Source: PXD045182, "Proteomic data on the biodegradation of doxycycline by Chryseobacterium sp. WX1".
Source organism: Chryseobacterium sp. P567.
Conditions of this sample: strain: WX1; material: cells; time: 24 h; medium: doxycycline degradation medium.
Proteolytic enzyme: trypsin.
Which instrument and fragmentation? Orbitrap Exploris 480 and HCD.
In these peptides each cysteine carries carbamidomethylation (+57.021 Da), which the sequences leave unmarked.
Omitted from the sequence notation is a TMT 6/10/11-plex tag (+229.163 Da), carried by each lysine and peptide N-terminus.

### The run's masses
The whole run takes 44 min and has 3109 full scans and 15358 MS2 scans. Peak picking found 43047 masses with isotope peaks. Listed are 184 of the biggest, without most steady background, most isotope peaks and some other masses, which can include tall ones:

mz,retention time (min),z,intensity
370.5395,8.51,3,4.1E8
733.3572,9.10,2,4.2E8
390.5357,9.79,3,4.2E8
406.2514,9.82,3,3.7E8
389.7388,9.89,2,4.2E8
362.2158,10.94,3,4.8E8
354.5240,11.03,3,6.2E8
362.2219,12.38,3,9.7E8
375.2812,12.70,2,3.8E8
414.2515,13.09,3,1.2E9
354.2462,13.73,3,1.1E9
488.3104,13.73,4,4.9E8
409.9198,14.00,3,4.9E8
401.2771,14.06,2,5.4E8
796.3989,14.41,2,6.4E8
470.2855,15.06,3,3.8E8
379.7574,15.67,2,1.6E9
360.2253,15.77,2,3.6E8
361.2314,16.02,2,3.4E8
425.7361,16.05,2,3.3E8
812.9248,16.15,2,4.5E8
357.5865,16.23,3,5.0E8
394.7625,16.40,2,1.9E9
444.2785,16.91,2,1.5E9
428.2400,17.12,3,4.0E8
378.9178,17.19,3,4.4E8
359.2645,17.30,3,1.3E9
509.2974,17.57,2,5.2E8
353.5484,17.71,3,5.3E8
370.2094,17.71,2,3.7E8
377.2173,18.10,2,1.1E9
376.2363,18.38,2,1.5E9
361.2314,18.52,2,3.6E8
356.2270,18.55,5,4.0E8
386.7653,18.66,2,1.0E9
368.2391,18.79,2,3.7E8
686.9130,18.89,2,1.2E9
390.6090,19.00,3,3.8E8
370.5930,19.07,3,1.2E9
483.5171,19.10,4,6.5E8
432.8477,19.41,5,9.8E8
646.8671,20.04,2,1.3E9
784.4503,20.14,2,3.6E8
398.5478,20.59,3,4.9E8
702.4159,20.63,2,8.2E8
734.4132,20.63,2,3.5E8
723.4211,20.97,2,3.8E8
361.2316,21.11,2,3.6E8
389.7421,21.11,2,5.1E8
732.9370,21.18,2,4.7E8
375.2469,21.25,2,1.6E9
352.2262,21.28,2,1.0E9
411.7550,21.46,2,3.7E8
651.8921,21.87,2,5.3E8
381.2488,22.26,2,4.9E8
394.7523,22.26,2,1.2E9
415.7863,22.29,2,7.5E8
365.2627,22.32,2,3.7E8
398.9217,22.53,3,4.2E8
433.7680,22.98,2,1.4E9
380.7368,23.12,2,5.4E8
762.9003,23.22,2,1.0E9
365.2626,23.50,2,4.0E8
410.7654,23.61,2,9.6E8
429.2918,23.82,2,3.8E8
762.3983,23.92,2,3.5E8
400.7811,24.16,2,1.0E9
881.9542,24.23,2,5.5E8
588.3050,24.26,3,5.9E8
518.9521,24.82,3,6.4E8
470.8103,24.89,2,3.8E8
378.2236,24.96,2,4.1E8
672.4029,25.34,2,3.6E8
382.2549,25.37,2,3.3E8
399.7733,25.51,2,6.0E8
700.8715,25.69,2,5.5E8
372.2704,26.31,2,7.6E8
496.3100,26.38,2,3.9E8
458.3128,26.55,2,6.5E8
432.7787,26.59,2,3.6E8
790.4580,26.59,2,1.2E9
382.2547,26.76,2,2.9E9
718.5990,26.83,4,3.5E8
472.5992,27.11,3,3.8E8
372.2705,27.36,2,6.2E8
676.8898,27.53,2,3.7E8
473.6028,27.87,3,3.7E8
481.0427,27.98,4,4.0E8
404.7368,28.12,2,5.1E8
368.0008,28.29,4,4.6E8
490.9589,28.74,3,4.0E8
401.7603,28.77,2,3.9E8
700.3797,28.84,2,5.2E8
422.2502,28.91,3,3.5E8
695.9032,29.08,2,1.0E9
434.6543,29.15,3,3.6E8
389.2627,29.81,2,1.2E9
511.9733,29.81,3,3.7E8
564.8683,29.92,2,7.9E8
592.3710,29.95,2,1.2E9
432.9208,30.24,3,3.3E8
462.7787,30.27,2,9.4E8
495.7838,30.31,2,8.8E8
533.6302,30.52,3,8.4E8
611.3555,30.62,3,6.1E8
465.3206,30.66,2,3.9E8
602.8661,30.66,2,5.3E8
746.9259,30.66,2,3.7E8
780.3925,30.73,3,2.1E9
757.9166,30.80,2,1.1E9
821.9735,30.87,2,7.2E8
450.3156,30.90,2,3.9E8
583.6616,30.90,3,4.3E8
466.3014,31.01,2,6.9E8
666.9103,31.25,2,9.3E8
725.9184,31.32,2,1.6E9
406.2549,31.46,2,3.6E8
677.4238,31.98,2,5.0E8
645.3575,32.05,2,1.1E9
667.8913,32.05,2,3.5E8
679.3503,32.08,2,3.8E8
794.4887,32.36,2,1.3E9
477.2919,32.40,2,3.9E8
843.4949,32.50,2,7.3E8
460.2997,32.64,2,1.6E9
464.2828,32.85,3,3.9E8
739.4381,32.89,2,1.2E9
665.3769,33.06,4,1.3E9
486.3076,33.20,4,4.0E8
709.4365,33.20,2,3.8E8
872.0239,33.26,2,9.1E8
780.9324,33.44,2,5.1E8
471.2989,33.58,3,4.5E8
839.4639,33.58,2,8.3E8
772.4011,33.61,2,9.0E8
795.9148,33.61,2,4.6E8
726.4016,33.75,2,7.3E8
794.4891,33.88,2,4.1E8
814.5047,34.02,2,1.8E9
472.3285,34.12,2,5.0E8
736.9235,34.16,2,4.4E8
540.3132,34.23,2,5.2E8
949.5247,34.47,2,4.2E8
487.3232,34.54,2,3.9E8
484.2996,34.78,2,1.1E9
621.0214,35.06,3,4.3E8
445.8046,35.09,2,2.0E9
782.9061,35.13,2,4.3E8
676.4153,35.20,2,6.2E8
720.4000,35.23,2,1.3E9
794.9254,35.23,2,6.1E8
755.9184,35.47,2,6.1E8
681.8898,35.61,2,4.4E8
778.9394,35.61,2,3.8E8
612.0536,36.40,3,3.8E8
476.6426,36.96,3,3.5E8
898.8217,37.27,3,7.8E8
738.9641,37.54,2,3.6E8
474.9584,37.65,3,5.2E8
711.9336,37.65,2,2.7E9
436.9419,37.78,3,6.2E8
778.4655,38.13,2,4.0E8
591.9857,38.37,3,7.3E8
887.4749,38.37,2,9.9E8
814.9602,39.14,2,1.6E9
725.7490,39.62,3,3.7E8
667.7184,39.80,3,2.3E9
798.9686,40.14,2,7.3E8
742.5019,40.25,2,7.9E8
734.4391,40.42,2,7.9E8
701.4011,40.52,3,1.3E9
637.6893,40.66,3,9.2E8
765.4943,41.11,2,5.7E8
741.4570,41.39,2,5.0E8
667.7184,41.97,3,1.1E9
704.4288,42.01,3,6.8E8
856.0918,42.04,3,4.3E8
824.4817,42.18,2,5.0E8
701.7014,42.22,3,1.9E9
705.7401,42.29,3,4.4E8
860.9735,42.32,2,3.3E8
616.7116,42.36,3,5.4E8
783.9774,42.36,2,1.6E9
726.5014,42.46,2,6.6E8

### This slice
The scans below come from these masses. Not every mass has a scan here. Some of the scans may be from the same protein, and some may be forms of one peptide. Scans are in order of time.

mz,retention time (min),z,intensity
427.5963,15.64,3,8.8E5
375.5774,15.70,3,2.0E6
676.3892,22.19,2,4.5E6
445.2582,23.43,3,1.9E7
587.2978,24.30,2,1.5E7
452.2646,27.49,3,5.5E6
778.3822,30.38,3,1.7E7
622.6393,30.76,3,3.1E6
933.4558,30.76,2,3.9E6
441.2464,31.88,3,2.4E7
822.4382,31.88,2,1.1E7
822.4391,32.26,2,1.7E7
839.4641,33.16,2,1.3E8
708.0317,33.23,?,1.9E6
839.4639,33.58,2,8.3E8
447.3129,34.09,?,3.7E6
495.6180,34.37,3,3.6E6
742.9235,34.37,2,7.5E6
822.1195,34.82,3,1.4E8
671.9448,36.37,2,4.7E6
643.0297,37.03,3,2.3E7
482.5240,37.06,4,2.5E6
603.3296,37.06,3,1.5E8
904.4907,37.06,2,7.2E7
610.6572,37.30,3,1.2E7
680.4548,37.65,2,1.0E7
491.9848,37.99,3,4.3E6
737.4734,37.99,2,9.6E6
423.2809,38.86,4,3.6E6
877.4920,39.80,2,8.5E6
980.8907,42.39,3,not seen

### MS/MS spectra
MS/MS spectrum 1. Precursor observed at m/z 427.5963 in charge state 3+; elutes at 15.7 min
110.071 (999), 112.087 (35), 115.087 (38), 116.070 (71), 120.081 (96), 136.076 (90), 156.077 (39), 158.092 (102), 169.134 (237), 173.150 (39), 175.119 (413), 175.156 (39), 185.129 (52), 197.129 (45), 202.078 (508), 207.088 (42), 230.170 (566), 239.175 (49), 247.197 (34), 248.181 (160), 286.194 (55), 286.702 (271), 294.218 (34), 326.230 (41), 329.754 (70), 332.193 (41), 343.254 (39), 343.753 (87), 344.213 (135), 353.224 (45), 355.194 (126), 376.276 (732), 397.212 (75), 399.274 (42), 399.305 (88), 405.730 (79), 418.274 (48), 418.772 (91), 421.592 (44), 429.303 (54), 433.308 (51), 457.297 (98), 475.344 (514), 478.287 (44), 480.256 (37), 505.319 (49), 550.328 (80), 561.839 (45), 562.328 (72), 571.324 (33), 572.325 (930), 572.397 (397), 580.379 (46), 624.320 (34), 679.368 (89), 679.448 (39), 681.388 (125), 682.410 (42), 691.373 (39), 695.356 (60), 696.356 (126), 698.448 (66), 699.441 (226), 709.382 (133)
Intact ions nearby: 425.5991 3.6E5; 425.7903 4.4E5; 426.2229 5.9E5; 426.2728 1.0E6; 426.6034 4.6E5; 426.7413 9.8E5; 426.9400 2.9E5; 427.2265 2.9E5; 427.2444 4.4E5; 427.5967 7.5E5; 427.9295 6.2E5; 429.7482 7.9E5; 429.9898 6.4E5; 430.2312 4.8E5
Top hit: NIDHPVK
Confidence in the match: 0.90
Not ruled out: none close
Protein: histidine kinase (EG352_20645, A0AAD0Z2U4, Chryseobacterium indologenes)
Peak assignments: 110.071 imm(H), 169.134 int(PV-CO), 197.129 int(PV), 230.170 whole tag, 286.702 y3(2+), 344.213 b1, 355.194 b4(2+), 376.276 y1, 421.592 precursor-H2O(3+), 429.303 a2, 457.297 b2, 475.344 y2, 572.325 b3, 572.397 y3, 681.388 a4, 691.373 b4-H2O, 709.382 b4

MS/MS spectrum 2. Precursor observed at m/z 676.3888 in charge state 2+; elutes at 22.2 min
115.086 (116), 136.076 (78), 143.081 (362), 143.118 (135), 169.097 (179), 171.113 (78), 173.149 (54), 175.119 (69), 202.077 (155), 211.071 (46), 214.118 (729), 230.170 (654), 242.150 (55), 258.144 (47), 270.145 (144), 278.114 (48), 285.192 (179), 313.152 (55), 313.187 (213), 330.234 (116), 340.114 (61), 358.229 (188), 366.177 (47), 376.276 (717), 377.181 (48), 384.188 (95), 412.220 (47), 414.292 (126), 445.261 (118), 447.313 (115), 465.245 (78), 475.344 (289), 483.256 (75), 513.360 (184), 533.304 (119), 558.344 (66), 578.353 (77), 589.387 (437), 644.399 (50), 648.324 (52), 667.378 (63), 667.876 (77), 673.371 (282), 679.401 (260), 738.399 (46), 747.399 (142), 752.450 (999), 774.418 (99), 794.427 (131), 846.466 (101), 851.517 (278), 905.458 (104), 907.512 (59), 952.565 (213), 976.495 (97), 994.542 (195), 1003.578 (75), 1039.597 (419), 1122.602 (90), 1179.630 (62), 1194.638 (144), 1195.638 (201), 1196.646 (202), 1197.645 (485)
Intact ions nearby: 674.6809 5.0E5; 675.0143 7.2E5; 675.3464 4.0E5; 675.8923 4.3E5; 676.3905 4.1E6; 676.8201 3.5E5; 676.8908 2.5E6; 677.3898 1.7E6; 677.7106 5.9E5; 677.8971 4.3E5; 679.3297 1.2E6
Top hit: QSIDTMAK
Confidence in the match: 0.99
Not ruled out: none close
Protein: Acyl carrier protein (EU348_12865, A0A411DNS3, Chryseobacterium indologenes)
Peak assignments: 230.170 whole tag, 330.234 a1, 358.229 b1, 376.276 y1, 445.261 b2, 447.313 y2, 558.344 b3, 578.353 y3, 667.378 precursor-H2O(2+), 667.876 precursor-NH3(2+), 673.371 b4, 679.401 y4, 774.418 b5, 794.427 y5, 905.458 b6, 907.512 y6, 976.495 b7, 994.542 y7

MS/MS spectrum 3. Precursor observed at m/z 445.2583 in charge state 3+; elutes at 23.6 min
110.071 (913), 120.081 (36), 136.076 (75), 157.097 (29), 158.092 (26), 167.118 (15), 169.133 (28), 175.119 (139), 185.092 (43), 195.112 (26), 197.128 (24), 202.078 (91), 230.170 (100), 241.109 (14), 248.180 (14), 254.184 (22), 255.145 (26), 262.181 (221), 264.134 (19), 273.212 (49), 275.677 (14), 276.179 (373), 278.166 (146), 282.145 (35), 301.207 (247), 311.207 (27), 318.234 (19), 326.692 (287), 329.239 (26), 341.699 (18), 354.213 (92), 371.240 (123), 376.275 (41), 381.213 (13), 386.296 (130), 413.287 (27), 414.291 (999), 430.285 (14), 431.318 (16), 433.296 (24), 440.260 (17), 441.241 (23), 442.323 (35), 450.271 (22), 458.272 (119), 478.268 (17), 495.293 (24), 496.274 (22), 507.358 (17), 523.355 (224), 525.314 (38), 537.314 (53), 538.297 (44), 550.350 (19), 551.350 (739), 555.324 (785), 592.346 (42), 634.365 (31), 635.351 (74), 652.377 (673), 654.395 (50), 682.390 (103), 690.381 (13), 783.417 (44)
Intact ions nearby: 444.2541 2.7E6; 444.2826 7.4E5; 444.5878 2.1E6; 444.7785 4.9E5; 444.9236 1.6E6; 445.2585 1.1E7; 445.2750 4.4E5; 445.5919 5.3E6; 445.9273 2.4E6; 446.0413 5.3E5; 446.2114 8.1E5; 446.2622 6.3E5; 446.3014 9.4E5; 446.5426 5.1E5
Top hit: ALHMPPSPVR
Confidence in the match: 0.99
Not ruled out: none close
Protein: Pyridoxal phosphate-dependent aminotransferase (EG352_11195, A0AAD0YW12, Chryseobacterium indologenes)
Peak assignments: 110.071 imm(H), 157.097 int(PS-CO), 158.092 y1-NH3, 167.118 int(PP-CO), 169.133 int(PV-CO), 175.119 y1, 185.092 int(PS), 195.112 int(PP), 197.128 int(PV), 230.170 whole tag, 264.134 int(PPS-H2O), 273.212 a1, 276.179 b3(2+), 278.166 y5(2+), 282.145 int(PPS), 301.207 b1, 326.692 y6(2+), 341.699 b4(2+), 354.213 y3-NH3, 371.240 y3, 381.213 int(PSPV), 386.296 a2, 414.291 b2, 440.260 y4-H2O, 441.241 y4-NH3, 458.272 y4, 478.268 int(PPSPV), 523.355 a3, 537.314 y5-H2O, 538.297 y5-NH3, 551.350 b3, 555.324 y5, 634.365 y6-H2O, 635.351 y6-NH3, 652.377 y6, 654.395 a4, 682.390 b4, 783.417 y7

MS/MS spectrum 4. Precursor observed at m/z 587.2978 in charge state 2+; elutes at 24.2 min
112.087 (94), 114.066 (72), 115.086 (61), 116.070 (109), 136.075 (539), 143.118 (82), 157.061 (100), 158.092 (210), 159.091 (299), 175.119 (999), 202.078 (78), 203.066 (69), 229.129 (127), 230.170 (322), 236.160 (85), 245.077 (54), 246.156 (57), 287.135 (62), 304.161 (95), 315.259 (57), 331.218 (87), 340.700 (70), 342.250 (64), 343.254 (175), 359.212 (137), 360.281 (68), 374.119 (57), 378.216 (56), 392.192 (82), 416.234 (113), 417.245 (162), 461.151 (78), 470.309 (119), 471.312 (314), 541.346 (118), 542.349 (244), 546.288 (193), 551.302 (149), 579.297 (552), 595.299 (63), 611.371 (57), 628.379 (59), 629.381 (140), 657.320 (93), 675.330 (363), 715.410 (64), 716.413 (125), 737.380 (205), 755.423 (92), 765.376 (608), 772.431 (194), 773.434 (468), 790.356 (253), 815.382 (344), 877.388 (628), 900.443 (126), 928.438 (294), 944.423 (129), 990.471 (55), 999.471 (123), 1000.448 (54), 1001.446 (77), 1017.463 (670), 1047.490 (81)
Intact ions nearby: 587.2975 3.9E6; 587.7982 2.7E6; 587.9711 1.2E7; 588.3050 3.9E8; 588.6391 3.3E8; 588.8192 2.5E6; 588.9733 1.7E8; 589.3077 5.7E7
Top hit: EGYWYAR
Confidence in the match: 0.98
Not ruled out: none close
Protein: Nitric-oxide reductase large subunit (EG352_00820, A0AAD1DX02, Chryseobacterium indologenes)
Peak assignments: 112.087 imm(R-NH3), 136.075 imm(Y), 158.092 y1-NH3, 159.091 imm(W), 175.119 y1, 229.129 y2-NH3, 230.170 whole tag, 246.156 y2, 331.218 a1, 359.212 b1, 392.192 y3-NH3, 416.234 b2, 551.302 a3, 579.297 b3, 595.299 y4, 737.380 a4, 765.376 b4, 815.382 y6, 900.443 a5, 928.438 b5, 999.471 b6

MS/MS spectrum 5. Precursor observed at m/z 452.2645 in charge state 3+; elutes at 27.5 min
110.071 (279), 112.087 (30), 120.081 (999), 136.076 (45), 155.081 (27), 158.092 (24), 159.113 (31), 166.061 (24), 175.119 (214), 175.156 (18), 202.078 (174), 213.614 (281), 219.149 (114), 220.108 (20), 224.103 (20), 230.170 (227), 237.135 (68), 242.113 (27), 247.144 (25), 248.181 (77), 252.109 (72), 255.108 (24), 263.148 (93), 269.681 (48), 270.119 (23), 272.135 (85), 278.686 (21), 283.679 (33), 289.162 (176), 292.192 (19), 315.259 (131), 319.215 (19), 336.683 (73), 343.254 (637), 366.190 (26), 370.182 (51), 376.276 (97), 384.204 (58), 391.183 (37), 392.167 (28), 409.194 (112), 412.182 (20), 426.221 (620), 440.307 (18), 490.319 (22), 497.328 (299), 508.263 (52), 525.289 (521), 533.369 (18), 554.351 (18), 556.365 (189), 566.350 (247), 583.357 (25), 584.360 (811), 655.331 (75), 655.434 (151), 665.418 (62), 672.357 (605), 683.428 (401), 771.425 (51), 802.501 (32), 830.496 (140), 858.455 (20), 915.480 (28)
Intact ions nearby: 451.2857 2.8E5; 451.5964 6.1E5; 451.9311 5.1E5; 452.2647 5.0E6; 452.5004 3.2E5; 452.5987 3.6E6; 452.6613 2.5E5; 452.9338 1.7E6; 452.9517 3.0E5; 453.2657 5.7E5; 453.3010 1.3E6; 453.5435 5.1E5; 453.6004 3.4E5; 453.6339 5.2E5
Top hit: LPGSVFVHNR
Confidence in the match: 0.99
Not ruled out: none close
Protein: Deoxyguanosinetriphosphate triphosphohydrolase (EU348_08215, A0A411DU02, Chryseobacterium indologenes)
Peak assignments: 110.071 imm(H), 112.087 imm(R-NH3), 120.081 imm(F), 155.081 int(PG), 158.092 y1-NH3, 175.119 y1, 213.614 y3(2+), 219.149 int(VF-CO), 224.103 int(PGS-H2O), 230.170 whole tag, 237.135 int(VH), 242.113 int(PGS), 247.144 int(VF), 252.109 int(HN), 263.148 y4(2+), 272.135 y2-NH3, 289.162 y2, 315.259 a1, 336.683 y5(2+), 343.254 b1, 384.204 int(FVH), 409.194 y3-NH3, 426.221 y3, 440.307 b2, 497.328 b3, 508.263 y4-NH3, 525.289 y4, 556.365 a4, 566.350 b4-H2O, 584.360 b4, 655.331 y5-NH3, 655.434 a5, 665.418 b5-H2O, 672.357 y5, 683.428 b5, 771.425 y6, 802.501 a6, 830.496 b6, 858.455 y7, 915.480 y8

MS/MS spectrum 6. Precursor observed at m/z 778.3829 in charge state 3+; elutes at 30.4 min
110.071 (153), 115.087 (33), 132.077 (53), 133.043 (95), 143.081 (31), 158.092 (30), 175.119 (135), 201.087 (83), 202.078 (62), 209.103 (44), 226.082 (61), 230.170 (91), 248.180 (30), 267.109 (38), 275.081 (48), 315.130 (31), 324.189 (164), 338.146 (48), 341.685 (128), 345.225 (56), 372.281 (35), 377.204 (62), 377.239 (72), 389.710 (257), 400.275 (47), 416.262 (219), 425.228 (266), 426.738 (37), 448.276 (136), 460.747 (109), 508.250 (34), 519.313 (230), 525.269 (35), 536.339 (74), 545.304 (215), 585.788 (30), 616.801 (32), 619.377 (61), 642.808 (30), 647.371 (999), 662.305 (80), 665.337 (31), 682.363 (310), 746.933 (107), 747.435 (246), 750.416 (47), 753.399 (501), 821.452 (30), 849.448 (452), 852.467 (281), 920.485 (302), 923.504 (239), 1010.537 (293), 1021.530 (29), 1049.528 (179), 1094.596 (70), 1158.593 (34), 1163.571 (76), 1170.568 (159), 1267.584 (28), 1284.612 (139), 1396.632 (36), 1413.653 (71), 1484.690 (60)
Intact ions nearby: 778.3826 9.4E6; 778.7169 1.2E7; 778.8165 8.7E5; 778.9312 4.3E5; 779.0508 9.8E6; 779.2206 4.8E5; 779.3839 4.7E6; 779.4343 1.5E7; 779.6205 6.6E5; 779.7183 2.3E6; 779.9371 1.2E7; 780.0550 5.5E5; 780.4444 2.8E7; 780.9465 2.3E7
Top hit: FAAQMAAENCSAVAHEAGLR
Confidence in the match: 0.99
Not ruled out: none close
Protein: Small ribosomal subunit protein uS11 (rpsK, A0A1Z3W7K0, Chryseobacterium indologenes)
Peak assignments: 110.071 imm(H), 115.087 int(AA-CO), 133.043 imm(C(cam)), 143.081 int(AA), 158.092 y1-NH3, 175.119 y1, 201.087 int(AE), 209.103 int(AH), 230.170 whole tag, 267.109 int(HE), 275.081 int(NC), 315.130 int(AEN), 338.146 int(AHE), 341.685 y6(2+), 345.225 y3, 377.204 y7(2+), 377.239 b1, 416.262 y4, 426.738 y8(2+), 448.276 b2, 519.313 b3, 545.304 y5, 585.788 y11(2+), 619.377 a4, 642.808 y12(2+), 647.371 b4, 665.337 y6-NH3, 682.363 y6, 753.399 y7, 821.452 a6, 849.448 b6, 852.467 y8, 920.485 b7, 923.504 y9, 1010.537 y10, 1021.530 a8, 1049.528 b8, 1163.571 b9, 1170.568 y11, 1267.584 y12-NH3, 1284.612 y12, 1396.632 y13-NH3, 1413.653 y13, 1484.690 y14

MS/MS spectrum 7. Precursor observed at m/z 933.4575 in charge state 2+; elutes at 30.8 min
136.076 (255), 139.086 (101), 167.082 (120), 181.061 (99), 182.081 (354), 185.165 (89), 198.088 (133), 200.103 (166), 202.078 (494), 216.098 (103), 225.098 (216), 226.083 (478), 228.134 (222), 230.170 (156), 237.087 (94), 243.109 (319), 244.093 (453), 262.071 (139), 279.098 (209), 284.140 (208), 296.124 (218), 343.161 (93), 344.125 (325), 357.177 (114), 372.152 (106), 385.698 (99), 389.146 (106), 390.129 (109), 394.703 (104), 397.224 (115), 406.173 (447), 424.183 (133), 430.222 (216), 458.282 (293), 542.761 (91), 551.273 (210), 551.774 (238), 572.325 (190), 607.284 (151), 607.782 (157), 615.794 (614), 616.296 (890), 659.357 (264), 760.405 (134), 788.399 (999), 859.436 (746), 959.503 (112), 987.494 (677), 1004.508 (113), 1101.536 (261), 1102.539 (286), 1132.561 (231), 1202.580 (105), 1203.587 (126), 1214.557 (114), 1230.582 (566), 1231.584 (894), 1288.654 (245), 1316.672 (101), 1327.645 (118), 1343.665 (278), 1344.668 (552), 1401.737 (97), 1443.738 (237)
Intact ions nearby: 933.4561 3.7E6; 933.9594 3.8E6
Top hit: LDNSEAQNELVQNY
Confidence in the match: 0.99
Not ruled out: none close
Protein: ATP synthase subunit b (atpF, A0A1Z3W0T9, Chryseobacterium indologenes)
Peak assignments: 136.076 imm(Y), 182.081 y1, 230.170 whole tag, 279.098 y2-NH3, 296.124 y2, 357.177 int(NEL), 372.152 int(QNE), 406.173 y3-H2O, 424.183 y3, 458.282 b2, 572.325 b3, 659.357 b4, 760.405 a5, 788.399 b5, 859.436 b6, 959.503 a7, 987.494 b7, 1101.536 b8, 1102.539 b8 isotope, 1202.580 a9, 1203.587 a9 isotope, 1230.582 b9, 1343.665 b10

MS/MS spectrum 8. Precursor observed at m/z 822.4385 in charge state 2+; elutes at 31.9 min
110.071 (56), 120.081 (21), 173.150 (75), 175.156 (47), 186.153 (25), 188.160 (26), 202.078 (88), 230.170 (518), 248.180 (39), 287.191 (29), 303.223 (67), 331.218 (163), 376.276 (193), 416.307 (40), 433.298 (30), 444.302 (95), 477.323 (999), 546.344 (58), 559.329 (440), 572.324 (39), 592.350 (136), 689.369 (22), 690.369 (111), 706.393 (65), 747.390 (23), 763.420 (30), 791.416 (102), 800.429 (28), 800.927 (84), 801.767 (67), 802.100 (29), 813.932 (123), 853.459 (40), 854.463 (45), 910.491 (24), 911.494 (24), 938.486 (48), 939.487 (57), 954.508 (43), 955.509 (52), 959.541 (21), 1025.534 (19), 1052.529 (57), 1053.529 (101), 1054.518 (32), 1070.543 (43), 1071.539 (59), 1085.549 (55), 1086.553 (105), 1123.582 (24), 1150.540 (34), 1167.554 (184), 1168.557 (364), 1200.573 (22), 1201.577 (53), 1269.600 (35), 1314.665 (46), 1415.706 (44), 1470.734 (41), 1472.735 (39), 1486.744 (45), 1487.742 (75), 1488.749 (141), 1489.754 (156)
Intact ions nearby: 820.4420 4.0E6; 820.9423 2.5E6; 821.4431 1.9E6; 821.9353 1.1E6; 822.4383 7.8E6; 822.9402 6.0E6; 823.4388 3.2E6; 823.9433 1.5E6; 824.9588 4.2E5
Top hit: TLDMTFNN[+0.9840]TK
Confidence in the match: 0.99
Not ruled out: none close
Protein: C-type lysozyme inhibitor domain-containing protein (EU348_04980, A0A411DJL9, Chryseobacterium indologenes)
Peak assignments: 120.081 imm(F), 230.170 whole tag, 303.223 a1, 331.218 b1, 376.276 y1, 416.307 a2, 444.302 b2, 477.323 y2, 559.329 b3, 592.350 y3, 689.369 y4-NH3, 690.369 b4, 706.393 y4, 763.420 a5, 791.416 b5, 813.932 precursor-NH3(2+), 853.459 y5, 910.491 a6, 911.494 a6 isotope, 938.486 b6, 954.508 y6, 1052.529 b7, 1085.549 y7, 1167.554 b8, 1200.573 y8

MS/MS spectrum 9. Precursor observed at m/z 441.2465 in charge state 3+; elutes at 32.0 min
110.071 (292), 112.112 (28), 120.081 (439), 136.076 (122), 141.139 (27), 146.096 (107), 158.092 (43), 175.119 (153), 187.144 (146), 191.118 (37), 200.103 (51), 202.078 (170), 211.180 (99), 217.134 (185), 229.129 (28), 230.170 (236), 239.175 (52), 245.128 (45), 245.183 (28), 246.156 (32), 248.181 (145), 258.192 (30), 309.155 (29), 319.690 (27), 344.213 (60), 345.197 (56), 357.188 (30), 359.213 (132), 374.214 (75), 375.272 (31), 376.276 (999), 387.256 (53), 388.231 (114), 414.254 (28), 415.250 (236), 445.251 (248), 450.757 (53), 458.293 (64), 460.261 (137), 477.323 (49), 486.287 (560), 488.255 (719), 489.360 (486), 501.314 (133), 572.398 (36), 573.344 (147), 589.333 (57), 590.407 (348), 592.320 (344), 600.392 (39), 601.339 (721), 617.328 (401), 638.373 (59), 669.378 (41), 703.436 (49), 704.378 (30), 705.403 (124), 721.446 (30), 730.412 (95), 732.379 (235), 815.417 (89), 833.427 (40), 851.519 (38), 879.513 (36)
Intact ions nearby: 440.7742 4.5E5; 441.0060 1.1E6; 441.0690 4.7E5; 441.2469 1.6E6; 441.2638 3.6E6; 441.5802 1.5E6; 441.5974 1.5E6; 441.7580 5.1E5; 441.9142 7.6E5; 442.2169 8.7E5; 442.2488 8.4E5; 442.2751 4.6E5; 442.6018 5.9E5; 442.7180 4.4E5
Top hit: NAAMLFAQAR
Confidence in the match: 0.99
Not ruled out: none close
Protein: Pyridoxal phosphate-dependent aminotransferase (EG352_11195, A0AAD0YW12, Chryseobacterium indologenes)
Peak assignments: 120.081 imm(F), 158.092 y1-NH3, 175.119 y1, 229.129 y2-NH3, 230.170 whole tag, 246.156 y2, 344.213 b1, 357.188 y3-NH3, 374.214 y3, 387.256 a2, 415.250 b2, 445.251 y4, 458.293 a3, 486.287 b3, 589.333 a4, 592.320 y5, 617.328 b4, 705.403 y6, 730.412 b5

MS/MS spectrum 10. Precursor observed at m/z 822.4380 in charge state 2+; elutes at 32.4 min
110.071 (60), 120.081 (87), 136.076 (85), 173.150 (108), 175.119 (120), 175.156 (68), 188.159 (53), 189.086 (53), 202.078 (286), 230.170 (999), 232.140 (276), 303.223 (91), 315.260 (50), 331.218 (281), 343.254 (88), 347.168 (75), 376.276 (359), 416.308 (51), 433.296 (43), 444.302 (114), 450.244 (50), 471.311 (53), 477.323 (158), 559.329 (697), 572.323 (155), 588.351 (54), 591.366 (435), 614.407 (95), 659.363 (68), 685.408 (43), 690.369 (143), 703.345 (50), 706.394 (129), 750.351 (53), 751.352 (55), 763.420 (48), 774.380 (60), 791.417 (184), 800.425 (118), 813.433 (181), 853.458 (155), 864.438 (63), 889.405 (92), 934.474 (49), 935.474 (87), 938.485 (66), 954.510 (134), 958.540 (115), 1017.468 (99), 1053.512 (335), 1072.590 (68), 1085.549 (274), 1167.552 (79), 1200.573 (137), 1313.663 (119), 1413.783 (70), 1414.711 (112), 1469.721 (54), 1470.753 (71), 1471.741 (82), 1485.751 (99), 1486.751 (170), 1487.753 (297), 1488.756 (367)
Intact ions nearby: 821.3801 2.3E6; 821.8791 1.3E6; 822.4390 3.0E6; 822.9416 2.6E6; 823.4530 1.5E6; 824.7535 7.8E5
Same precursor as scan 8. A modification may sit on another residue here, which would move the fragments between the two sites. Shared peaks include that scan's b8, y1, y2, y4, y5, y6, y7 and y8.
Top hit: TLDMTFN[+0.9840]NTK
Confidence in the match: 0.99
Not ruled out: none close
Protein: C-type lysozyme inhibitor domain-containing protein (EU348_04980, A0A411DJL9, Chryseobacterium indologenes)
Peak assignments: 120.081 imm(F), 230.170 whole tag, 303.223 a1, 331.218 b1, 376.276 y1, 416.308 a2, 444.302 b2, 477.323 y2, 559.329 b3, 591.366 y3, 690.369 b4, 706.394 y4, 763.420 a5, 791.417 b5, 813.433 precursor-H2O(2+), 853.458 y5, 938.485 b6, 954.510 y6, 1053.512 b7, 1085.549 y7, 1167.552 b8, 1200.573 y8, 1313.663 y9

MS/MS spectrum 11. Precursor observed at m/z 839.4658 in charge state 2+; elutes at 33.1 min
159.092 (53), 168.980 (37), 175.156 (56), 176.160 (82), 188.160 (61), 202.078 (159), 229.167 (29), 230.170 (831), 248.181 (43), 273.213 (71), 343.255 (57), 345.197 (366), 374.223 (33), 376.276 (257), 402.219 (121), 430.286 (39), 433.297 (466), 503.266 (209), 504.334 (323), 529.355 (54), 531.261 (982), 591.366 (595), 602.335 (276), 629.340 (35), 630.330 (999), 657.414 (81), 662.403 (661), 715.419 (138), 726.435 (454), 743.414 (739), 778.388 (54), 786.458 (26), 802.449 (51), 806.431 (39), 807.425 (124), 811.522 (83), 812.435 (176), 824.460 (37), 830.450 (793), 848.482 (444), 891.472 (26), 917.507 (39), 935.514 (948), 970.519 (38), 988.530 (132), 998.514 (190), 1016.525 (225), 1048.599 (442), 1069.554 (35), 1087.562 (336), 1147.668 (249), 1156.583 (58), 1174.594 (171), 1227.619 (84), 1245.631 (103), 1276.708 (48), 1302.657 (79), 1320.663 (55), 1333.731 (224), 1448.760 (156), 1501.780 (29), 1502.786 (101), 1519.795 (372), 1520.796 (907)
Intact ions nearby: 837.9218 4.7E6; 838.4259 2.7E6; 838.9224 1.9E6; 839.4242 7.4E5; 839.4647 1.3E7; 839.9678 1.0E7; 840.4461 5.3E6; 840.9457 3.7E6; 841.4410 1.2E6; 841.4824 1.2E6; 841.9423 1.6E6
Top hit: N[+0.9840]GEVISWASAGK
Confidence in the match: 0.99
Not ruled out: none close
Protein: Small ribosomal subunit protein uS11 (rpsK, A0A1Z3W7K0, Chryseobacterium indologenes)
Peak assignments: 159.092 imm(W), 230.170 whole tag, 345.197 b1, 374.223 a2, 376.276 y1, 402.219 b2, 433.297 y2, 503.266 a3, 504.334 y3, 531.261 b3, 591.366 y4, 602.335 a4, 630.330 b4, 662.403 y5, 715.419 a5, 743.414 b5, 802.449 a6, 812.435 b6-H2O, 830.450 b6, 848.482 y6, 917.507 y7-H2O, 935.514 y7, 988.530 a7, 998.514 b7-H2O, 1016.525 b7, 1048.599 y8, 1069.554 b8-H2O, 1087.562 b8, 1147.668 y9, 1156.583 b9-H2O, 1174.594 b9, 1227.619 b10-H2O, 1245.631 b10, 1276.708 y10, 1302.657 b11, 1333.731 y11

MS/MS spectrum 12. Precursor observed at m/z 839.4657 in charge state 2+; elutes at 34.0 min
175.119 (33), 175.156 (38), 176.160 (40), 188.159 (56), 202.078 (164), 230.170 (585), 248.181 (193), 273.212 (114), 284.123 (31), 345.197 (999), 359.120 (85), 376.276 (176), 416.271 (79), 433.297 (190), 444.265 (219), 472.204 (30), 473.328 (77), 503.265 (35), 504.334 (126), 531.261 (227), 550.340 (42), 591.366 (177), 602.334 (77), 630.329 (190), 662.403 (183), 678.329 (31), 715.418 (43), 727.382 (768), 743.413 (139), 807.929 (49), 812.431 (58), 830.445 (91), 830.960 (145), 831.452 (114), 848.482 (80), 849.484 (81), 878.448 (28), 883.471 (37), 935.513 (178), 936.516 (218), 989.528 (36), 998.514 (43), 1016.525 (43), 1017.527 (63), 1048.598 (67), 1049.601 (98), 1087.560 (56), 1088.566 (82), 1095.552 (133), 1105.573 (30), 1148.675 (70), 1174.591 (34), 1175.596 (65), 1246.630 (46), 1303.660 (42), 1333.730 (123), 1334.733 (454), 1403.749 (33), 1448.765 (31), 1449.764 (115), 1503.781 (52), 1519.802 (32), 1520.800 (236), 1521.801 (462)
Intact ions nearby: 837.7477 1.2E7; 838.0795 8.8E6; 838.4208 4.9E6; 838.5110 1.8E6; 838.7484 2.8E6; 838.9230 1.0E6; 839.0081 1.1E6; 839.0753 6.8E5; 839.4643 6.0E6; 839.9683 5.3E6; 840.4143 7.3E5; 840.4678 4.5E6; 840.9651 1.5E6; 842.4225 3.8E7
The same precursor as scan 11. The peaks in common include scan 11's y2, y3, y4, y5, y6, y7, y8 and y11.
Top hit: N[+0.9840]GEVISWASAGK
Confidence in the match: 0.99
Not ruled out: none close
Protein: Small ribosomal subunit protein uS11 (rpsK, A0A1Z3W7K0, Chryseobacterium indologenes)
Peak assignments: 230.170 whole tag, 345.197 b1, 376.276 y1, 416.271 y2-NH3, 433.297 y2, 503.265 a3, 504.334 y3, 531.261 b3, 591.366 y4, 602.334 a4, 630.329 b4, 662.403 y5, 715.418 a5, 743.413 b5, 812.431 b6-H2O, 830.445 b6, 831.452 y6-NH3, 848.482 y6, 849.484 y6 isotope, 935.513 y7, 998.514 b7-H2O, 1016.525 b7, 1048.598 y8, 1087.560 b8, 1174.591 b9, 1333.730 y11

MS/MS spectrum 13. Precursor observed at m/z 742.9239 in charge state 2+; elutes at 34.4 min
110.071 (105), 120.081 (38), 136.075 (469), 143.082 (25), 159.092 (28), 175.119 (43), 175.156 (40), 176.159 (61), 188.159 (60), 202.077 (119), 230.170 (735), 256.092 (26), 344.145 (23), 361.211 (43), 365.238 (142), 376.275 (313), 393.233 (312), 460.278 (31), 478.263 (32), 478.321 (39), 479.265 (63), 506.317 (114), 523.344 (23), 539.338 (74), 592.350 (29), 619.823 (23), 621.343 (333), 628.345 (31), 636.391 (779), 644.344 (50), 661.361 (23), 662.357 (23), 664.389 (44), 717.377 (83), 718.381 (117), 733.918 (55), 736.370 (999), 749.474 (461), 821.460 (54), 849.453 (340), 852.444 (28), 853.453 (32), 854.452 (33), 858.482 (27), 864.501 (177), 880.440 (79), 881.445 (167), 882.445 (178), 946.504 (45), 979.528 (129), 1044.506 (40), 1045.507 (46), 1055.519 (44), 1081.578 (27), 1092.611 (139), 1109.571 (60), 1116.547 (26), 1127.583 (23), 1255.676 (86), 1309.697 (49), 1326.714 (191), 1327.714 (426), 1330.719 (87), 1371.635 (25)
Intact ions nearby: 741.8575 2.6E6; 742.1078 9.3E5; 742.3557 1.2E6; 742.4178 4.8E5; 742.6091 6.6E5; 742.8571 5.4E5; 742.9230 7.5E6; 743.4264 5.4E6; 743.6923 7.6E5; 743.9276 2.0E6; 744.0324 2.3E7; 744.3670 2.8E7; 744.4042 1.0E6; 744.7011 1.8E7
Top hit: YLDDLPYK
Confidence in the match: 0.99
Not ruled out: none close
Protein: Sigma-70 family RNA polymerase sigma factor (EG352_10570, A0AAD0Z081, Chryseobacterium indologenes)
Peak assignments: 136.075 imm(Y), 230.170 whole tag, 344.145 int(LDD), 365.238 a1, 376.275 y1, 393.233 b1, 478.321 a2, 506.317 b2, 539.338 y2, 621.343 b3, 636.391 y3, 733.918 precursor-H2O(2+), 736.370 b4, 749.474 y4, 821.460 a5, 849.453 b5, 864.501 y5, 946.504 b6, 979.528 y6, 1081.578 a7, 1092.611 y7, 1109.571 b7

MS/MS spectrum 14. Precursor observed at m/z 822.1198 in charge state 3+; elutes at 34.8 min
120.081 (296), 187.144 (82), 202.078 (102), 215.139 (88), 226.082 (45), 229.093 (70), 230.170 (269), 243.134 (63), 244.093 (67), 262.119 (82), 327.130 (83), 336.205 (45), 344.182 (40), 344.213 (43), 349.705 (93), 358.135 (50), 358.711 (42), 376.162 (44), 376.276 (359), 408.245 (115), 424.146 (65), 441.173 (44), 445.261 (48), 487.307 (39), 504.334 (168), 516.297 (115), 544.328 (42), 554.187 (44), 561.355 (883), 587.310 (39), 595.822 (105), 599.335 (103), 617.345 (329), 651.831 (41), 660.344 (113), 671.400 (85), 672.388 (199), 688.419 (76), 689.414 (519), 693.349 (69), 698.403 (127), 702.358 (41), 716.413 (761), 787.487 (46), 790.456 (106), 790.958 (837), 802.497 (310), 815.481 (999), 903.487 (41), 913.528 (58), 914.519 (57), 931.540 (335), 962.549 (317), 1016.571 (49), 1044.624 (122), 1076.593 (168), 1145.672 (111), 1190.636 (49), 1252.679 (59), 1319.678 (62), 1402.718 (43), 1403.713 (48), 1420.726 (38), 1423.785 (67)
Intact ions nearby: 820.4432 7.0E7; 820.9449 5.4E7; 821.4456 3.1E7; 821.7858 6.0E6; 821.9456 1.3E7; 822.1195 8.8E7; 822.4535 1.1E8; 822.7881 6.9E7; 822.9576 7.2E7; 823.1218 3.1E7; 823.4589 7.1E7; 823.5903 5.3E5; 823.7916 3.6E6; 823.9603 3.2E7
Top hit: NTATVVFNNETIELQGQK
Confidence in the match: 0.99
Not ruled out: none close
Protein: C-type lysozyme inhibitor domain-containing protein (EU348_04980, A0A411DJL9, Chryseobacterium indologenes)
Peak assignments: 120.081 imm(F), 187.144 int(TI-CO), 215.139 int(TI), 226.082 int(NE-H2O), 229.093 int(NN), 230.170 whole tag, 243.134 int(IE), 244.093 int(NE), 262.119 int(FN), 344.182 int(ETI), 344.213 b1, 358.135 int(NNE), 376.162 int(FNN), 376.276 y1, 445.261 b2, 487.307 y2-NH3, 504.334 y2, 516.297 b3, 544.328 y3-NH3, 561.355 y3, 599.335 b4-H2O, 617.345 b4, 671.400 y4-H2O, 672.388 y4-NH3, 688.419 a5, 689.414 y4, 698.403 b5-H2O, 716.413 b5, 787.487 a6, 802.497 y5, 815.481 b6, 913.528 y6-H2O, 914.519 y6-NH3, 931.540 y6, 962.549 b7, 1044.624 y7, 1076.593 b8, 1145.672 y8, 1190.636 b9, 1319.678 b10, 1402.718 b11-H2O, 1403.713 b11-H2O isotope, 1420.726 b11

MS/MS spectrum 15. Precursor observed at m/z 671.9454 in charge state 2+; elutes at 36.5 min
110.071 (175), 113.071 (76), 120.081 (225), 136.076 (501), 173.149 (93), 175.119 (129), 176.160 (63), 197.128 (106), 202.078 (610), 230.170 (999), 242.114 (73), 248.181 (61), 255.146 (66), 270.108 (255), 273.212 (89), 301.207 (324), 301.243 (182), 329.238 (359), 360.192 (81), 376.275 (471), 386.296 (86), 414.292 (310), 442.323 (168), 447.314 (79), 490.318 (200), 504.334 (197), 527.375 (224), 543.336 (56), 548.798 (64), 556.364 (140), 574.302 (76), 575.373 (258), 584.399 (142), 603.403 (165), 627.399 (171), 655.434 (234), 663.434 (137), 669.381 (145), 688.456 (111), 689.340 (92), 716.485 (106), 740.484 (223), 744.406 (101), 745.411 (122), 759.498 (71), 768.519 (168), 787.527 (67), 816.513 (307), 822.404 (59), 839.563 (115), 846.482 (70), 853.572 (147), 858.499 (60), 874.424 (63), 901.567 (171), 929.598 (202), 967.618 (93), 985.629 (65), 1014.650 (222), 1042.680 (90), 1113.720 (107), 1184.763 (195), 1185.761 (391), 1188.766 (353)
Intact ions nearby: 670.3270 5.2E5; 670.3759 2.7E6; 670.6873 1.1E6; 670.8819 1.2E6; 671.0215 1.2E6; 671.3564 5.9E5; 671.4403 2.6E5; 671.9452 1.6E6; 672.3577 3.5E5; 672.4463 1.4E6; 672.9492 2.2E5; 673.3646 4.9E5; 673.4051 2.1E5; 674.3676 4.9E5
Top hit: VINALINK
Confidence in the match: 0.98
Not ruled out: none close
Protein: Deoxyguanosinetriphosphate triphosphohydrolase (EU348_08215, A0A411DU02, Chryseobacterium indologenes)
Peak assignments: 230.170 whole tag, 301.243 a1, 329.238 b1, 376.275 y1, 442.323 b2, 490.318 y2, 556.364 b3, 603.403 y3, 627.399 b4, 663.434 precursor-NH3(2+), 716.485 y4, 740.484 b5, 787.527 y5, 853.572 b6, 901.567 y6, 967.618 b7, 1014.650 y7

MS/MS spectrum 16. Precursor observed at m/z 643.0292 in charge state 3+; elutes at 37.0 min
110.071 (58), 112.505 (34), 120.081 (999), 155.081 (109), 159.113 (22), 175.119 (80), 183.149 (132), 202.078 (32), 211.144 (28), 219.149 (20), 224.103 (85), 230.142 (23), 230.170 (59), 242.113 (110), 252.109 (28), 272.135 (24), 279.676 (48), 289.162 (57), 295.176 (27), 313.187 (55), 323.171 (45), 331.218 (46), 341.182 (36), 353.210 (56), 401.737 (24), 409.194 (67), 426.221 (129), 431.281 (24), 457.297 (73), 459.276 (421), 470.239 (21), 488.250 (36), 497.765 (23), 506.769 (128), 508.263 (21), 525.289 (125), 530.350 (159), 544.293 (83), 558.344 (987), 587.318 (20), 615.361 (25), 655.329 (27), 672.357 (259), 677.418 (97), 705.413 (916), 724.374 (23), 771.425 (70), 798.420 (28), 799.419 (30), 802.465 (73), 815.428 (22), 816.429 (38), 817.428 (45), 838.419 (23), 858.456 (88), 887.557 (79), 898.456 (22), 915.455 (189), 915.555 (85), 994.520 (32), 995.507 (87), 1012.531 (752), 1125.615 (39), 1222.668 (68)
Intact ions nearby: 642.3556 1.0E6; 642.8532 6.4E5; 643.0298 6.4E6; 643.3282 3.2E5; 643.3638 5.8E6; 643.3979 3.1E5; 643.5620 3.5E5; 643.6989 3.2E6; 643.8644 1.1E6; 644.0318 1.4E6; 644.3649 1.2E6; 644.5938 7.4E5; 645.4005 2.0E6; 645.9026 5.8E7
Compared with scan 5, this peptide measures about 572.29 Da heavier. The peaks in common include that scan's y1, y2, y3, y4, y5, y6 and y7. Moved by the same mass: scan 5's b1 to 915.555 (b6 here).
Top hit: TQVFPLPGSVFVHNR
Confidence in the match: 0.99
Not ruled out: none close
Protein: Deoxyguanosinetriphosphate triphosphohydrolase (EU348_08215, A0A411DU02, Chryseobacterium indologenes)
Peak assignments: 110.071 imm(H), 120.081 imm(F), 155.081 int(PG), 175.119 y1, 183.149 int(PL-CO), 211.144 int(PL), 224.103 int(PGS-H2O), 230.170 whole tag, 242.113 int(PGS), 252.109 int(HN), 272.135 y2-NH3, 289.162 y2, 331.218 b1, 341.182 int(PGSV), 409.194 y3-NH3, 426.221 y3, 431.281 a2, 459.276 b2, 488.250 int(PGSVF), 497.765 y9-H2O(2+), 506.769 y9(2+), 508.263 y4-NH3, 525.289 y4, 530.350 a3, 558.344 b3, 587.318 int(PGSVFV), 655.329 y5-NH3, 672.357 y5, 677.418 a4, 705.413 b4, 771.425 y6, 802.465 b5, 858.456 y7, 887.557 a6, 898.456 y8-NH3, 915.555 b6, 994.520 y9-H2O, 995.507 y9-NH3, 1012.531 y9, 1125.615 y10, 1222.668 y11

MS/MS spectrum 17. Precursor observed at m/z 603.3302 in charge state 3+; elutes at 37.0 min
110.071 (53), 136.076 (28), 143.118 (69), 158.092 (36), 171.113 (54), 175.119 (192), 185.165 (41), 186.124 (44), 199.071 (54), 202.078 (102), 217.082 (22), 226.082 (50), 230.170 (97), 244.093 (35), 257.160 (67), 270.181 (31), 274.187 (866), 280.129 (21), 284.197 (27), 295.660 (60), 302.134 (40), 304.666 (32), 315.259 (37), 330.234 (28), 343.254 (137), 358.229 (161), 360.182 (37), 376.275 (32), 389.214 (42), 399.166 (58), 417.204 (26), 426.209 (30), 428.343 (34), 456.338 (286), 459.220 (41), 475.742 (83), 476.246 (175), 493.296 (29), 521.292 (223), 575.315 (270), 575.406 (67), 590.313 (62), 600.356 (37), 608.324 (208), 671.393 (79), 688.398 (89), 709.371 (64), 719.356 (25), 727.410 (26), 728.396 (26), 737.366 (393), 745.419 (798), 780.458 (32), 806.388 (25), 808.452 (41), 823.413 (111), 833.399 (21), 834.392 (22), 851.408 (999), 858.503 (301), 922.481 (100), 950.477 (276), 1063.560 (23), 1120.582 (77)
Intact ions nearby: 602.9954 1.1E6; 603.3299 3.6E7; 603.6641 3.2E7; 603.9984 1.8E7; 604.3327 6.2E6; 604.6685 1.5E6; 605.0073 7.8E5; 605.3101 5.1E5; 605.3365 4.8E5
Top hit: QYSENVLGIVSDVR
Confidence in the match: 0.99
Not ruled out: none close
Protein: SDR family oxidoreductase (EU348_02605, A0A411DIK6, Chryseobacterium indologenes)
Peak assignments: 136.076 imm(Y), 143.118 int(LG-CO), 158.092 y1-NH3, 171.113 int(LG), 175.119 y1, 199.071 int(SE-H2O), 217.082 int(SE), 226.082 int(EN-H2O), 230.170 whole tag, 244.093 int(EN), 257.160 y2-NH3, 270.181 int(VLG), 274.187 y2, 284.197 int(LGI), 302.134 int(VSD), 330.234 a1, 358.229 b1, 389.214 y3, 459.220 y4-NH3, 476.246 y4, 493.296 a2, 521.292 b2, 575.315 y5, 590.313 b3-H2O, 608.324 b3, 688.398 y6, 709.371 a4, 719.356 b4-H2O, 727.410 y7-H2O, 728.396 y7-NH3, 737.366 b4, 745.419 y7, 823.413 a5, 833.399 b5-H2O, 851.408 b5, 858.503 y8, 922.481 a6, 950.477 b6, 1063.560 b7, 1120.582 b8

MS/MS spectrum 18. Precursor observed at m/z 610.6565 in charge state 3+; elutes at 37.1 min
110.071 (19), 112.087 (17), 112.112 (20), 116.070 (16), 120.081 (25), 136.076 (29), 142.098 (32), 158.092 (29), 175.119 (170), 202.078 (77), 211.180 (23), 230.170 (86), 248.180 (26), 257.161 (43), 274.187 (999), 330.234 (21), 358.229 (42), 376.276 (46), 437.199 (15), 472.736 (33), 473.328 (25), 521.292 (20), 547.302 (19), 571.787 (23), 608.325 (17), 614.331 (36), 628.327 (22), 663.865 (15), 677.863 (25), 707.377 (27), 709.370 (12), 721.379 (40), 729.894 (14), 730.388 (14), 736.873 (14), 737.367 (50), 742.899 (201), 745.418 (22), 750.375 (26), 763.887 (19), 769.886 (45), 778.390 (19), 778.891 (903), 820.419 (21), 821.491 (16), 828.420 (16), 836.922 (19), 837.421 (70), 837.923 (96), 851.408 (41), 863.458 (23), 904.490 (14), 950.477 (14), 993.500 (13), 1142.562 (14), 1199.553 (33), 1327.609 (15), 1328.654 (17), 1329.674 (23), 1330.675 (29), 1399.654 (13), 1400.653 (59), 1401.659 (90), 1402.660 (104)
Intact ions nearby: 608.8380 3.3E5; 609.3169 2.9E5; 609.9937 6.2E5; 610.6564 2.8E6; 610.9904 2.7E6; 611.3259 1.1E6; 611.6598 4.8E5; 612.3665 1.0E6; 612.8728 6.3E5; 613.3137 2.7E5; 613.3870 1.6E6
Top hit: none found

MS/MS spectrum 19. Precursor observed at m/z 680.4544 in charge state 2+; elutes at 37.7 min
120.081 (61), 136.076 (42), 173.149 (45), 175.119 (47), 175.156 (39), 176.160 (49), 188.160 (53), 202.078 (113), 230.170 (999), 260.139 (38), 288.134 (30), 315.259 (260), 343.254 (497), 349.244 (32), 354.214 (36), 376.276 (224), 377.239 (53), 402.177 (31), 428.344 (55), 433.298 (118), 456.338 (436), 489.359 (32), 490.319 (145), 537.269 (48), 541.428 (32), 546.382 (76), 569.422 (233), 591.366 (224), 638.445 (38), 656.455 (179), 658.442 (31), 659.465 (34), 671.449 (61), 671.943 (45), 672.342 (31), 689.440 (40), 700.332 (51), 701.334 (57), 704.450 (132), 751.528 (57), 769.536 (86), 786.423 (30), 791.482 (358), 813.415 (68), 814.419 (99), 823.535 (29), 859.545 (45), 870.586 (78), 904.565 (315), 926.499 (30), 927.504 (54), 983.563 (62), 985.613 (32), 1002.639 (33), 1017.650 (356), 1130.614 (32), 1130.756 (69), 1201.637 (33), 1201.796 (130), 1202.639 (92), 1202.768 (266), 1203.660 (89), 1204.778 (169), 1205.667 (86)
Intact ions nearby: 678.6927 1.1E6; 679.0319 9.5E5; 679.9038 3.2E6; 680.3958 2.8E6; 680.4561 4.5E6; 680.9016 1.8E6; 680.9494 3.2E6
Top hit: IIISLTNK
Confidence in the match: 0.80
Not ruled out: IILSITNK (prob. 0.15)
Protein: Small ribosomal subunit protein uS11 (rpsK, A0A1Z3W7K0, Chryseobacterium indologenes)
Peak assignments (best match): 230.170 whole tag, 315.259 a1, 343.254 b1, 376.276 y1, 428.344 a2, 456.338 b2, 490.319 y2, 541.428 a3, 569.422 b3, 591.366 y3, 638.445 b4-H2O, 656.455 b4, 671.449 precursor-H2O(2+), 671.943 precursor-NH3(2+), 704.450 y4, 751.528 b5-H2O, 769.536 b5, 791.482 y5, 870.586 b6, 904.565 y6, 1017.650 y7

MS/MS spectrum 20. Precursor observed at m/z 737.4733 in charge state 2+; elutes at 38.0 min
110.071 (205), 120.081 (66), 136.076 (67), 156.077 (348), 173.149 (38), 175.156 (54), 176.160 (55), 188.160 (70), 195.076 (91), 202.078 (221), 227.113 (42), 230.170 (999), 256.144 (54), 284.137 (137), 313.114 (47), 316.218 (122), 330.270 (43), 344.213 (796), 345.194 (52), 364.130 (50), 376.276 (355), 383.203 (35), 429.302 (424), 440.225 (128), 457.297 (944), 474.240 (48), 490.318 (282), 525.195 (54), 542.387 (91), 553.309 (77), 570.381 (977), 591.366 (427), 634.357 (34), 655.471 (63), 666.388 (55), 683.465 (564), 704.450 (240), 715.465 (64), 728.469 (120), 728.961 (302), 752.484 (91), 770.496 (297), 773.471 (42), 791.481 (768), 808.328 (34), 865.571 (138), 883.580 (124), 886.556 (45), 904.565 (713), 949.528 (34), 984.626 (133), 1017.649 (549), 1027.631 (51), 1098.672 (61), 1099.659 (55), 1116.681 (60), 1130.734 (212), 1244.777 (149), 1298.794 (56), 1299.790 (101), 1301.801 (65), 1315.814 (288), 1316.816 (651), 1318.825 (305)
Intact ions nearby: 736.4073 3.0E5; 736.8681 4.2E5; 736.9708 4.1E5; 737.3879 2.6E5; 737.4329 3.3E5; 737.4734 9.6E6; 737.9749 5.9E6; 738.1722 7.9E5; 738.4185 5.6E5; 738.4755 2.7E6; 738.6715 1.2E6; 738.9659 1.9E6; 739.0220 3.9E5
Top hit: NIIISLTNK
Confidence in the match: 0.99
Not ruled out: none close
Protein: Small ribosomal subunit protein uS11 (rpsK, A0A1Z3W7K0, Chryseobacterium indologenes)
Peak assignments: 230.170 whole tag, 316.218 a1, 344.213 b1, 376.276 y1, 429.302 a2, 457.297 b2, 490.318 y2, 542.387 a3, 570.381 b3, 591.366 y3, 655.471 a4, 683.465 b4, 704.450 y4, 728.469 precursor-H2O(2+), 728.961 precursor-NH3(2+), 752.484 b5-H2O, 770.496 b5, 773.471 y5-H2O, 791.481 y5, 865.571 b6-H2O, 883.580 b6, 886.556 y6-H2O, 904.565 y6, 984.626 b7, 1017.649 y7, 1098.672 b8, 1130.734 y8

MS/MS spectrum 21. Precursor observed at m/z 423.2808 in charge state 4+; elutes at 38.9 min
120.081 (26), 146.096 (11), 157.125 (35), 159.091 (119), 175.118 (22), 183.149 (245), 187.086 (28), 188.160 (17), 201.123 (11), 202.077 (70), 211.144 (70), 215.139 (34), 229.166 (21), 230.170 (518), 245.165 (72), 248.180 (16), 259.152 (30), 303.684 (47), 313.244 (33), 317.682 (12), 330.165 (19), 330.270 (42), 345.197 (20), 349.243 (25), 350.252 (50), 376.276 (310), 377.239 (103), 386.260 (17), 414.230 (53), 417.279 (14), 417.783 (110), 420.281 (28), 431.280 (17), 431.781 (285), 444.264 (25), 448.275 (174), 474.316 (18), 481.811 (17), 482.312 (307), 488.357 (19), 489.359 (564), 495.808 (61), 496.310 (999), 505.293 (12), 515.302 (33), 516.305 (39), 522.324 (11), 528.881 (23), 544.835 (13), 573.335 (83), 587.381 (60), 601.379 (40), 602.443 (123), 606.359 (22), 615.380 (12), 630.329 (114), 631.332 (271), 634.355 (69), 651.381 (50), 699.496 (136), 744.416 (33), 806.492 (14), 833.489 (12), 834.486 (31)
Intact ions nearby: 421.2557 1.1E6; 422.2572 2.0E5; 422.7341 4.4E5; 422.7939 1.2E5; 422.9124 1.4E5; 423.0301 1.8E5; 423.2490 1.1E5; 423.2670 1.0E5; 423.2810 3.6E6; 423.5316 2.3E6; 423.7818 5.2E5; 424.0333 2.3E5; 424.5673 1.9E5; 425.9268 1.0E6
Top hit: FAWKPILK
Confidence in the match: 0.99
Not ruled out: none close
Protein: ATP synthase subunit b (atpF, A0A1Z3W0T9, Chryseobacterium indologenes)
Peak assignments: 120.081 imm(F), 159.091 imm(W), 183.149 int(PI-CO), 211.144 int(PI), 230.170 whole tag, 349.243 a1, 350.252 y4(2+), 376.276 y1, 377.239 b1, 420.281 a2, 448.275 b2, 489.359 y2, 496.310 b4(2+), 528.881 y5(2+), 544.835 b5(2+), 601.379 b6(2+), 602.443 y3, 606.359 a3, 615.380 int(AWK), 634.355 b3, 699.496 y4

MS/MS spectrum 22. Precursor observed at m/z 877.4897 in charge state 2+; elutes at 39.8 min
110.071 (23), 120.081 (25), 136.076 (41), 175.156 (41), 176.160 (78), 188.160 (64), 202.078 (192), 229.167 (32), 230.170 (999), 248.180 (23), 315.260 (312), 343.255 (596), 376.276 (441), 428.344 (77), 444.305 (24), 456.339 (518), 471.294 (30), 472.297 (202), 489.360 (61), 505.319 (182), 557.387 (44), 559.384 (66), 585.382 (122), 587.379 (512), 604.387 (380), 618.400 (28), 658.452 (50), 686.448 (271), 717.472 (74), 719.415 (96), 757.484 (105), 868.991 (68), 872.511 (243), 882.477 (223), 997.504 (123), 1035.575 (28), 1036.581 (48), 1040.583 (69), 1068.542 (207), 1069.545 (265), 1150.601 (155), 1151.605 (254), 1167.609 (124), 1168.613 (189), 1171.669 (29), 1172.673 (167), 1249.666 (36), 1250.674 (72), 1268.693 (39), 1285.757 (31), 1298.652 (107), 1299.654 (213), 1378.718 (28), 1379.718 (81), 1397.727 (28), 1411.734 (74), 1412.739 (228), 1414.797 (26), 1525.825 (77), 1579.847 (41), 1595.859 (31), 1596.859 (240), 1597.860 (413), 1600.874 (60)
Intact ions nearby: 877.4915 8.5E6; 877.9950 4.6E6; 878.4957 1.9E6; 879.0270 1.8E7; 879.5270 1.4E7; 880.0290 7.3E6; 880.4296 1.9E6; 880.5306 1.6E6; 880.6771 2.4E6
Top hit: LLMVADYDVEK
Confidence in the match: 0.99
Not ruled out: none close
Protein: ATP-dependent Clp protease ATP-binding subunit ClpX (clpX, A0AAJ1R5V8, Chryseobacterium gambrini)
Peak assignments: 136.076 imm(Y), 230.170 whole tag, 315.260 a1, 343.255 b1, 376.276 y1, 428.344 a2, 456.339 b2, 505.319 y2, 559.384 a3, 587.379 b3, 604.387 y3, 658.452 a4, 686.448 b4, 719.415 y4, 757.484 b5, 872.511 b6, 882.477 y5, 997.504 y6, 1035.575 b7, 1068.542 y7, 1069.545 y7 isotope, 1150.601 b8, 1167.609 y8, 1249.666 b9, 1298.652 y9, 1378.718 b10, 1411.734 y10

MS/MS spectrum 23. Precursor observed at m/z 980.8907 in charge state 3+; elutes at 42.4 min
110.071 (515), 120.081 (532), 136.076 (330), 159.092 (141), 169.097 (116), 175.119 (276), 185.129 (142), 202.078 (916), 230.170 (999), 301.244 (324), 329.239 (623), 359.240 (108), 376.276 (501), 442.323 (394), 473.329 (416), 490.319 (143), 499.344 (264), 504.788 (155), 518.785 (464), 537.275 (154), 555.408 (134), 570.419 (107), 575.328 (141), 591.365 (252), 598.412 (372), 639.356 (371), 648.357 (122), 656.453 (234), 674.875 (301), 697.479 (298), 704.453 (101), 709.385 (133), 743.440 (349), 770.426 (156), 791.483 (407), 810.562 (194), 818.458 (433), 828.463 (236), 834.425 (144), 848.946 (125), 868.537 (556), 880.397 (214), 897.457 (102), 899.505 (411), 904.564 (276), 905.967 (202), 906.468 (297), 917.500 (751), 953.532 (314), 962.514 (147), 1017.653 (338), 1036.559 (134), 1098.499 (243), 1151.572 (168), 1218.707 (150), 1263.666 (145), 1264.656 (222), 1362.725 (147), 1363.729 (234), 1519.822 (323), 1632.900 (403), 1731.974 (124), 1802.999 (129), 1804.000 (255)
Compared with scan 20, the neutral mass is about 1466.72 Da heavier. Recurring here: that scan's y1, y2, y3, y4, y5, y6 and y7.
Top hit: VEAIGEAHIQASFNNIIISLTNK
Confidence in the match: 0.99
Not ruled out: none close
Protein: Small ribosomal subunit protein uS11 (rpsK, A0A1Z3W7K0, Chryseobacterium indologenes)
Peak assignments: 110.071 imm(H), 120.081 imm(F), 230.170 whole tag, 301.244 a1, 329.239 b1, 376.276 y1, 490.319 y2, 518.785 b8(2+), 575.328 b9(2+), 591.365 y3, 639.356 b10(2+), 674.875 b11(2+), 704.453 y4, 709.385 b12-H2O(2+), 791.483 y5, 828.463 b6, 848.946 b14(2+), 897.457 b15-NH3(2+), 899.505 b7, 904.564 y6, 905.967 b15(2+), 906.468 b15(2+) isotope, 962.514 b16(2+), 1017.653 y7, 1036.559 b8

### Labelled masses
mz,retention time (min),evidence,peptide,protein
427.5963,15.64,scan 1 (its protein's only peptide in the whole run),NIDHPVK,histidine kinase (A0AAD0Z2U4) (rests on one peptide)
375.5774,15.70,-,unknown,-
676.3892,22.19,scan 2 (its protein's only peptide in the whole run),QSIDTMAK,Acyl carrier protein (A0A411DNS3) (rests on one peptide)
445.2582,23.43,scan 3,ALHMPPSPVR,Pyridoxal phosphate-dependent aminotransferase (A0AAD0YW12)
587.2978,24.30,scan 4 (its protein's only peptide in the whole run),EGYWYAR,Nitric-oxide reductase large subunit (A0AAD1DX02) (rests on one peptide)
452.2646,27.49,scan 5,LPGSVFVHNR,Deoxyguanosinetriphosphate triphosphohydrolase (A0A411DU02)
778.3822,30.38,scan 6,FAAQMAAENCSAVAHEAGLR,rpsK
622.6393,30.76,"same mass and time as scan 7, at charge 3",LDNSEAQNELVQNY,atpF
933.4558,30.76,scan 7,LDNSEAQNELVQNY,atpF
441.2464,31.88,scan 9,NAAMLFAQAR,Pyridoxal phosphate-dependent aminotransferase (A0AAD0YW12)
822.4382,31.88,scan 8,TLDMTFNN[+0.9840]TK,C-type lysozyme inhibitor domain-containing protein (A0A411DJL9)
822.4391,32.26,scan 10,TLDMTFN[+0.9840]NTK,C-type lysozyme inhibitor domain-containing protein (A0A411DJL9)
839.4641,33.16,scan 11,N[+0.9840]GEVISWASAGK,rpsK
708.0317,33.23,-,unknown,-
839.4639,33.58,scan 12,N[+0.9840]GEVISWASAGK,rpsK
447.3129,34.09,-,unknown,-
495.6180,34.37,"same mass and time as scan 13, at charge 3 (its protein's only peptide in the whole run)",YLDDLPYK,Sigma-70 family RNA polymerase sigma factor (A0AAD0Z081) (rests on one peptide)
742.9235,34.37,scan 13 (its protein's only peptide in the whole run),YLDDLPYK,Sigma-70 family RNA polymerase sigma factor (A0AAD0Z081) (rests on one peptide)
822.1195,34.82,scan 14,NTATVVFNNETIELQGQK,C-type lysozyme inhibitor domain-containing protein (A0A411DJL9)
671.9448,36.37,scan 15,VINALINK,Deoxyguanosinetriphosphate triphosphohydrolase (A0A411DU02)
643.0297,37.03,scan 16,TQVFPLPGSVFVHNR,Deoxyguanosinetriphosphate triphosphohydrolase (A0A411DU02)
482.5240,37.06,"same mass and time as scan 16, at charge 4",TQVFPLPGSVFVHNR,Deoxyguanosinetriphosphate triphosphohydrolase (A0A411DU02)
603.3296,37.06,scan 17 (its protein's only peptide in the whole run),QYSENVLGIVSDVR,SDR family oxidoreductase (A0A411DIK6) (rests on one peptide)
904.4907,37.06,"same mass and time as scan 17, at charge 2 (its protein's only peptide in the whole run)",QYSENVLGIVSDVR,SDR family oxidoreductase (A0A411DIK6) (rests on one peptide)
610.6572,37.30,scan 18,unknown,-
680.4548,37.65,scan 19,IIISLTNK (I or L uncertain),rpsK
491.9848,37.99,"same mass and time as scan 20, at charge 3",NIIISLTNK,rpsK
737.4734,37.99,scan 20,NIIISLTNK,rpsK
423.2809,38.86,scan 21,FAWKPILK,atpF
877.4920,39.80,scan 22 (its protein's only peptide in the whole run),LLMVADYDVEK,clpX (rests on one peptide)
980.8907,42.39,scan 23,VEAIGEAHIQASFNNIIISLTNK,rpsK

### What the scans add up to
- Scans 3 and 9: 2 peptides of Pyridoxal phosphate-dependent aminotransferase (EG352_11195, A0AAD0YW12, Chryseobacterium indologenes). These scans cover residues 8-17 and 258-267 of its 401 residues.
- Scans 5, 15 and 16: 3 peptides of Deoxyguanosinetriphosphate triphosphohydrolase (EU348_08215, A0A411DU02, Chryseobacterium indologenes). These scans cover residues 45-59 and 309-316 of its 451 residues.
- Scans 6, 11, 12, 19, 20 and 23: 5 peptides of Small ribosomal subunit protein uS11 (rpsK, A0A1Z3W7K0, Chryseobacterium indologenes). These scans cover residues 15-49 and 61-80 of its 129 residues.
- Scans 7 and 21: 2 peptides of ATP synthase subunit b (atpF, A0A1Z3W0T9, Chryseobacterium indologenes). These scans cover residues 29-36 and 145-158 of its 165 residues.
- Scans 8, 10 and 14: 2 peptides of C-type lysozyme inhibitor domain-containing protein (EU348_04980, A0A411DJL9, Chryseobacterium indologenes). These scans cover residues 65-92 of its 125 residues.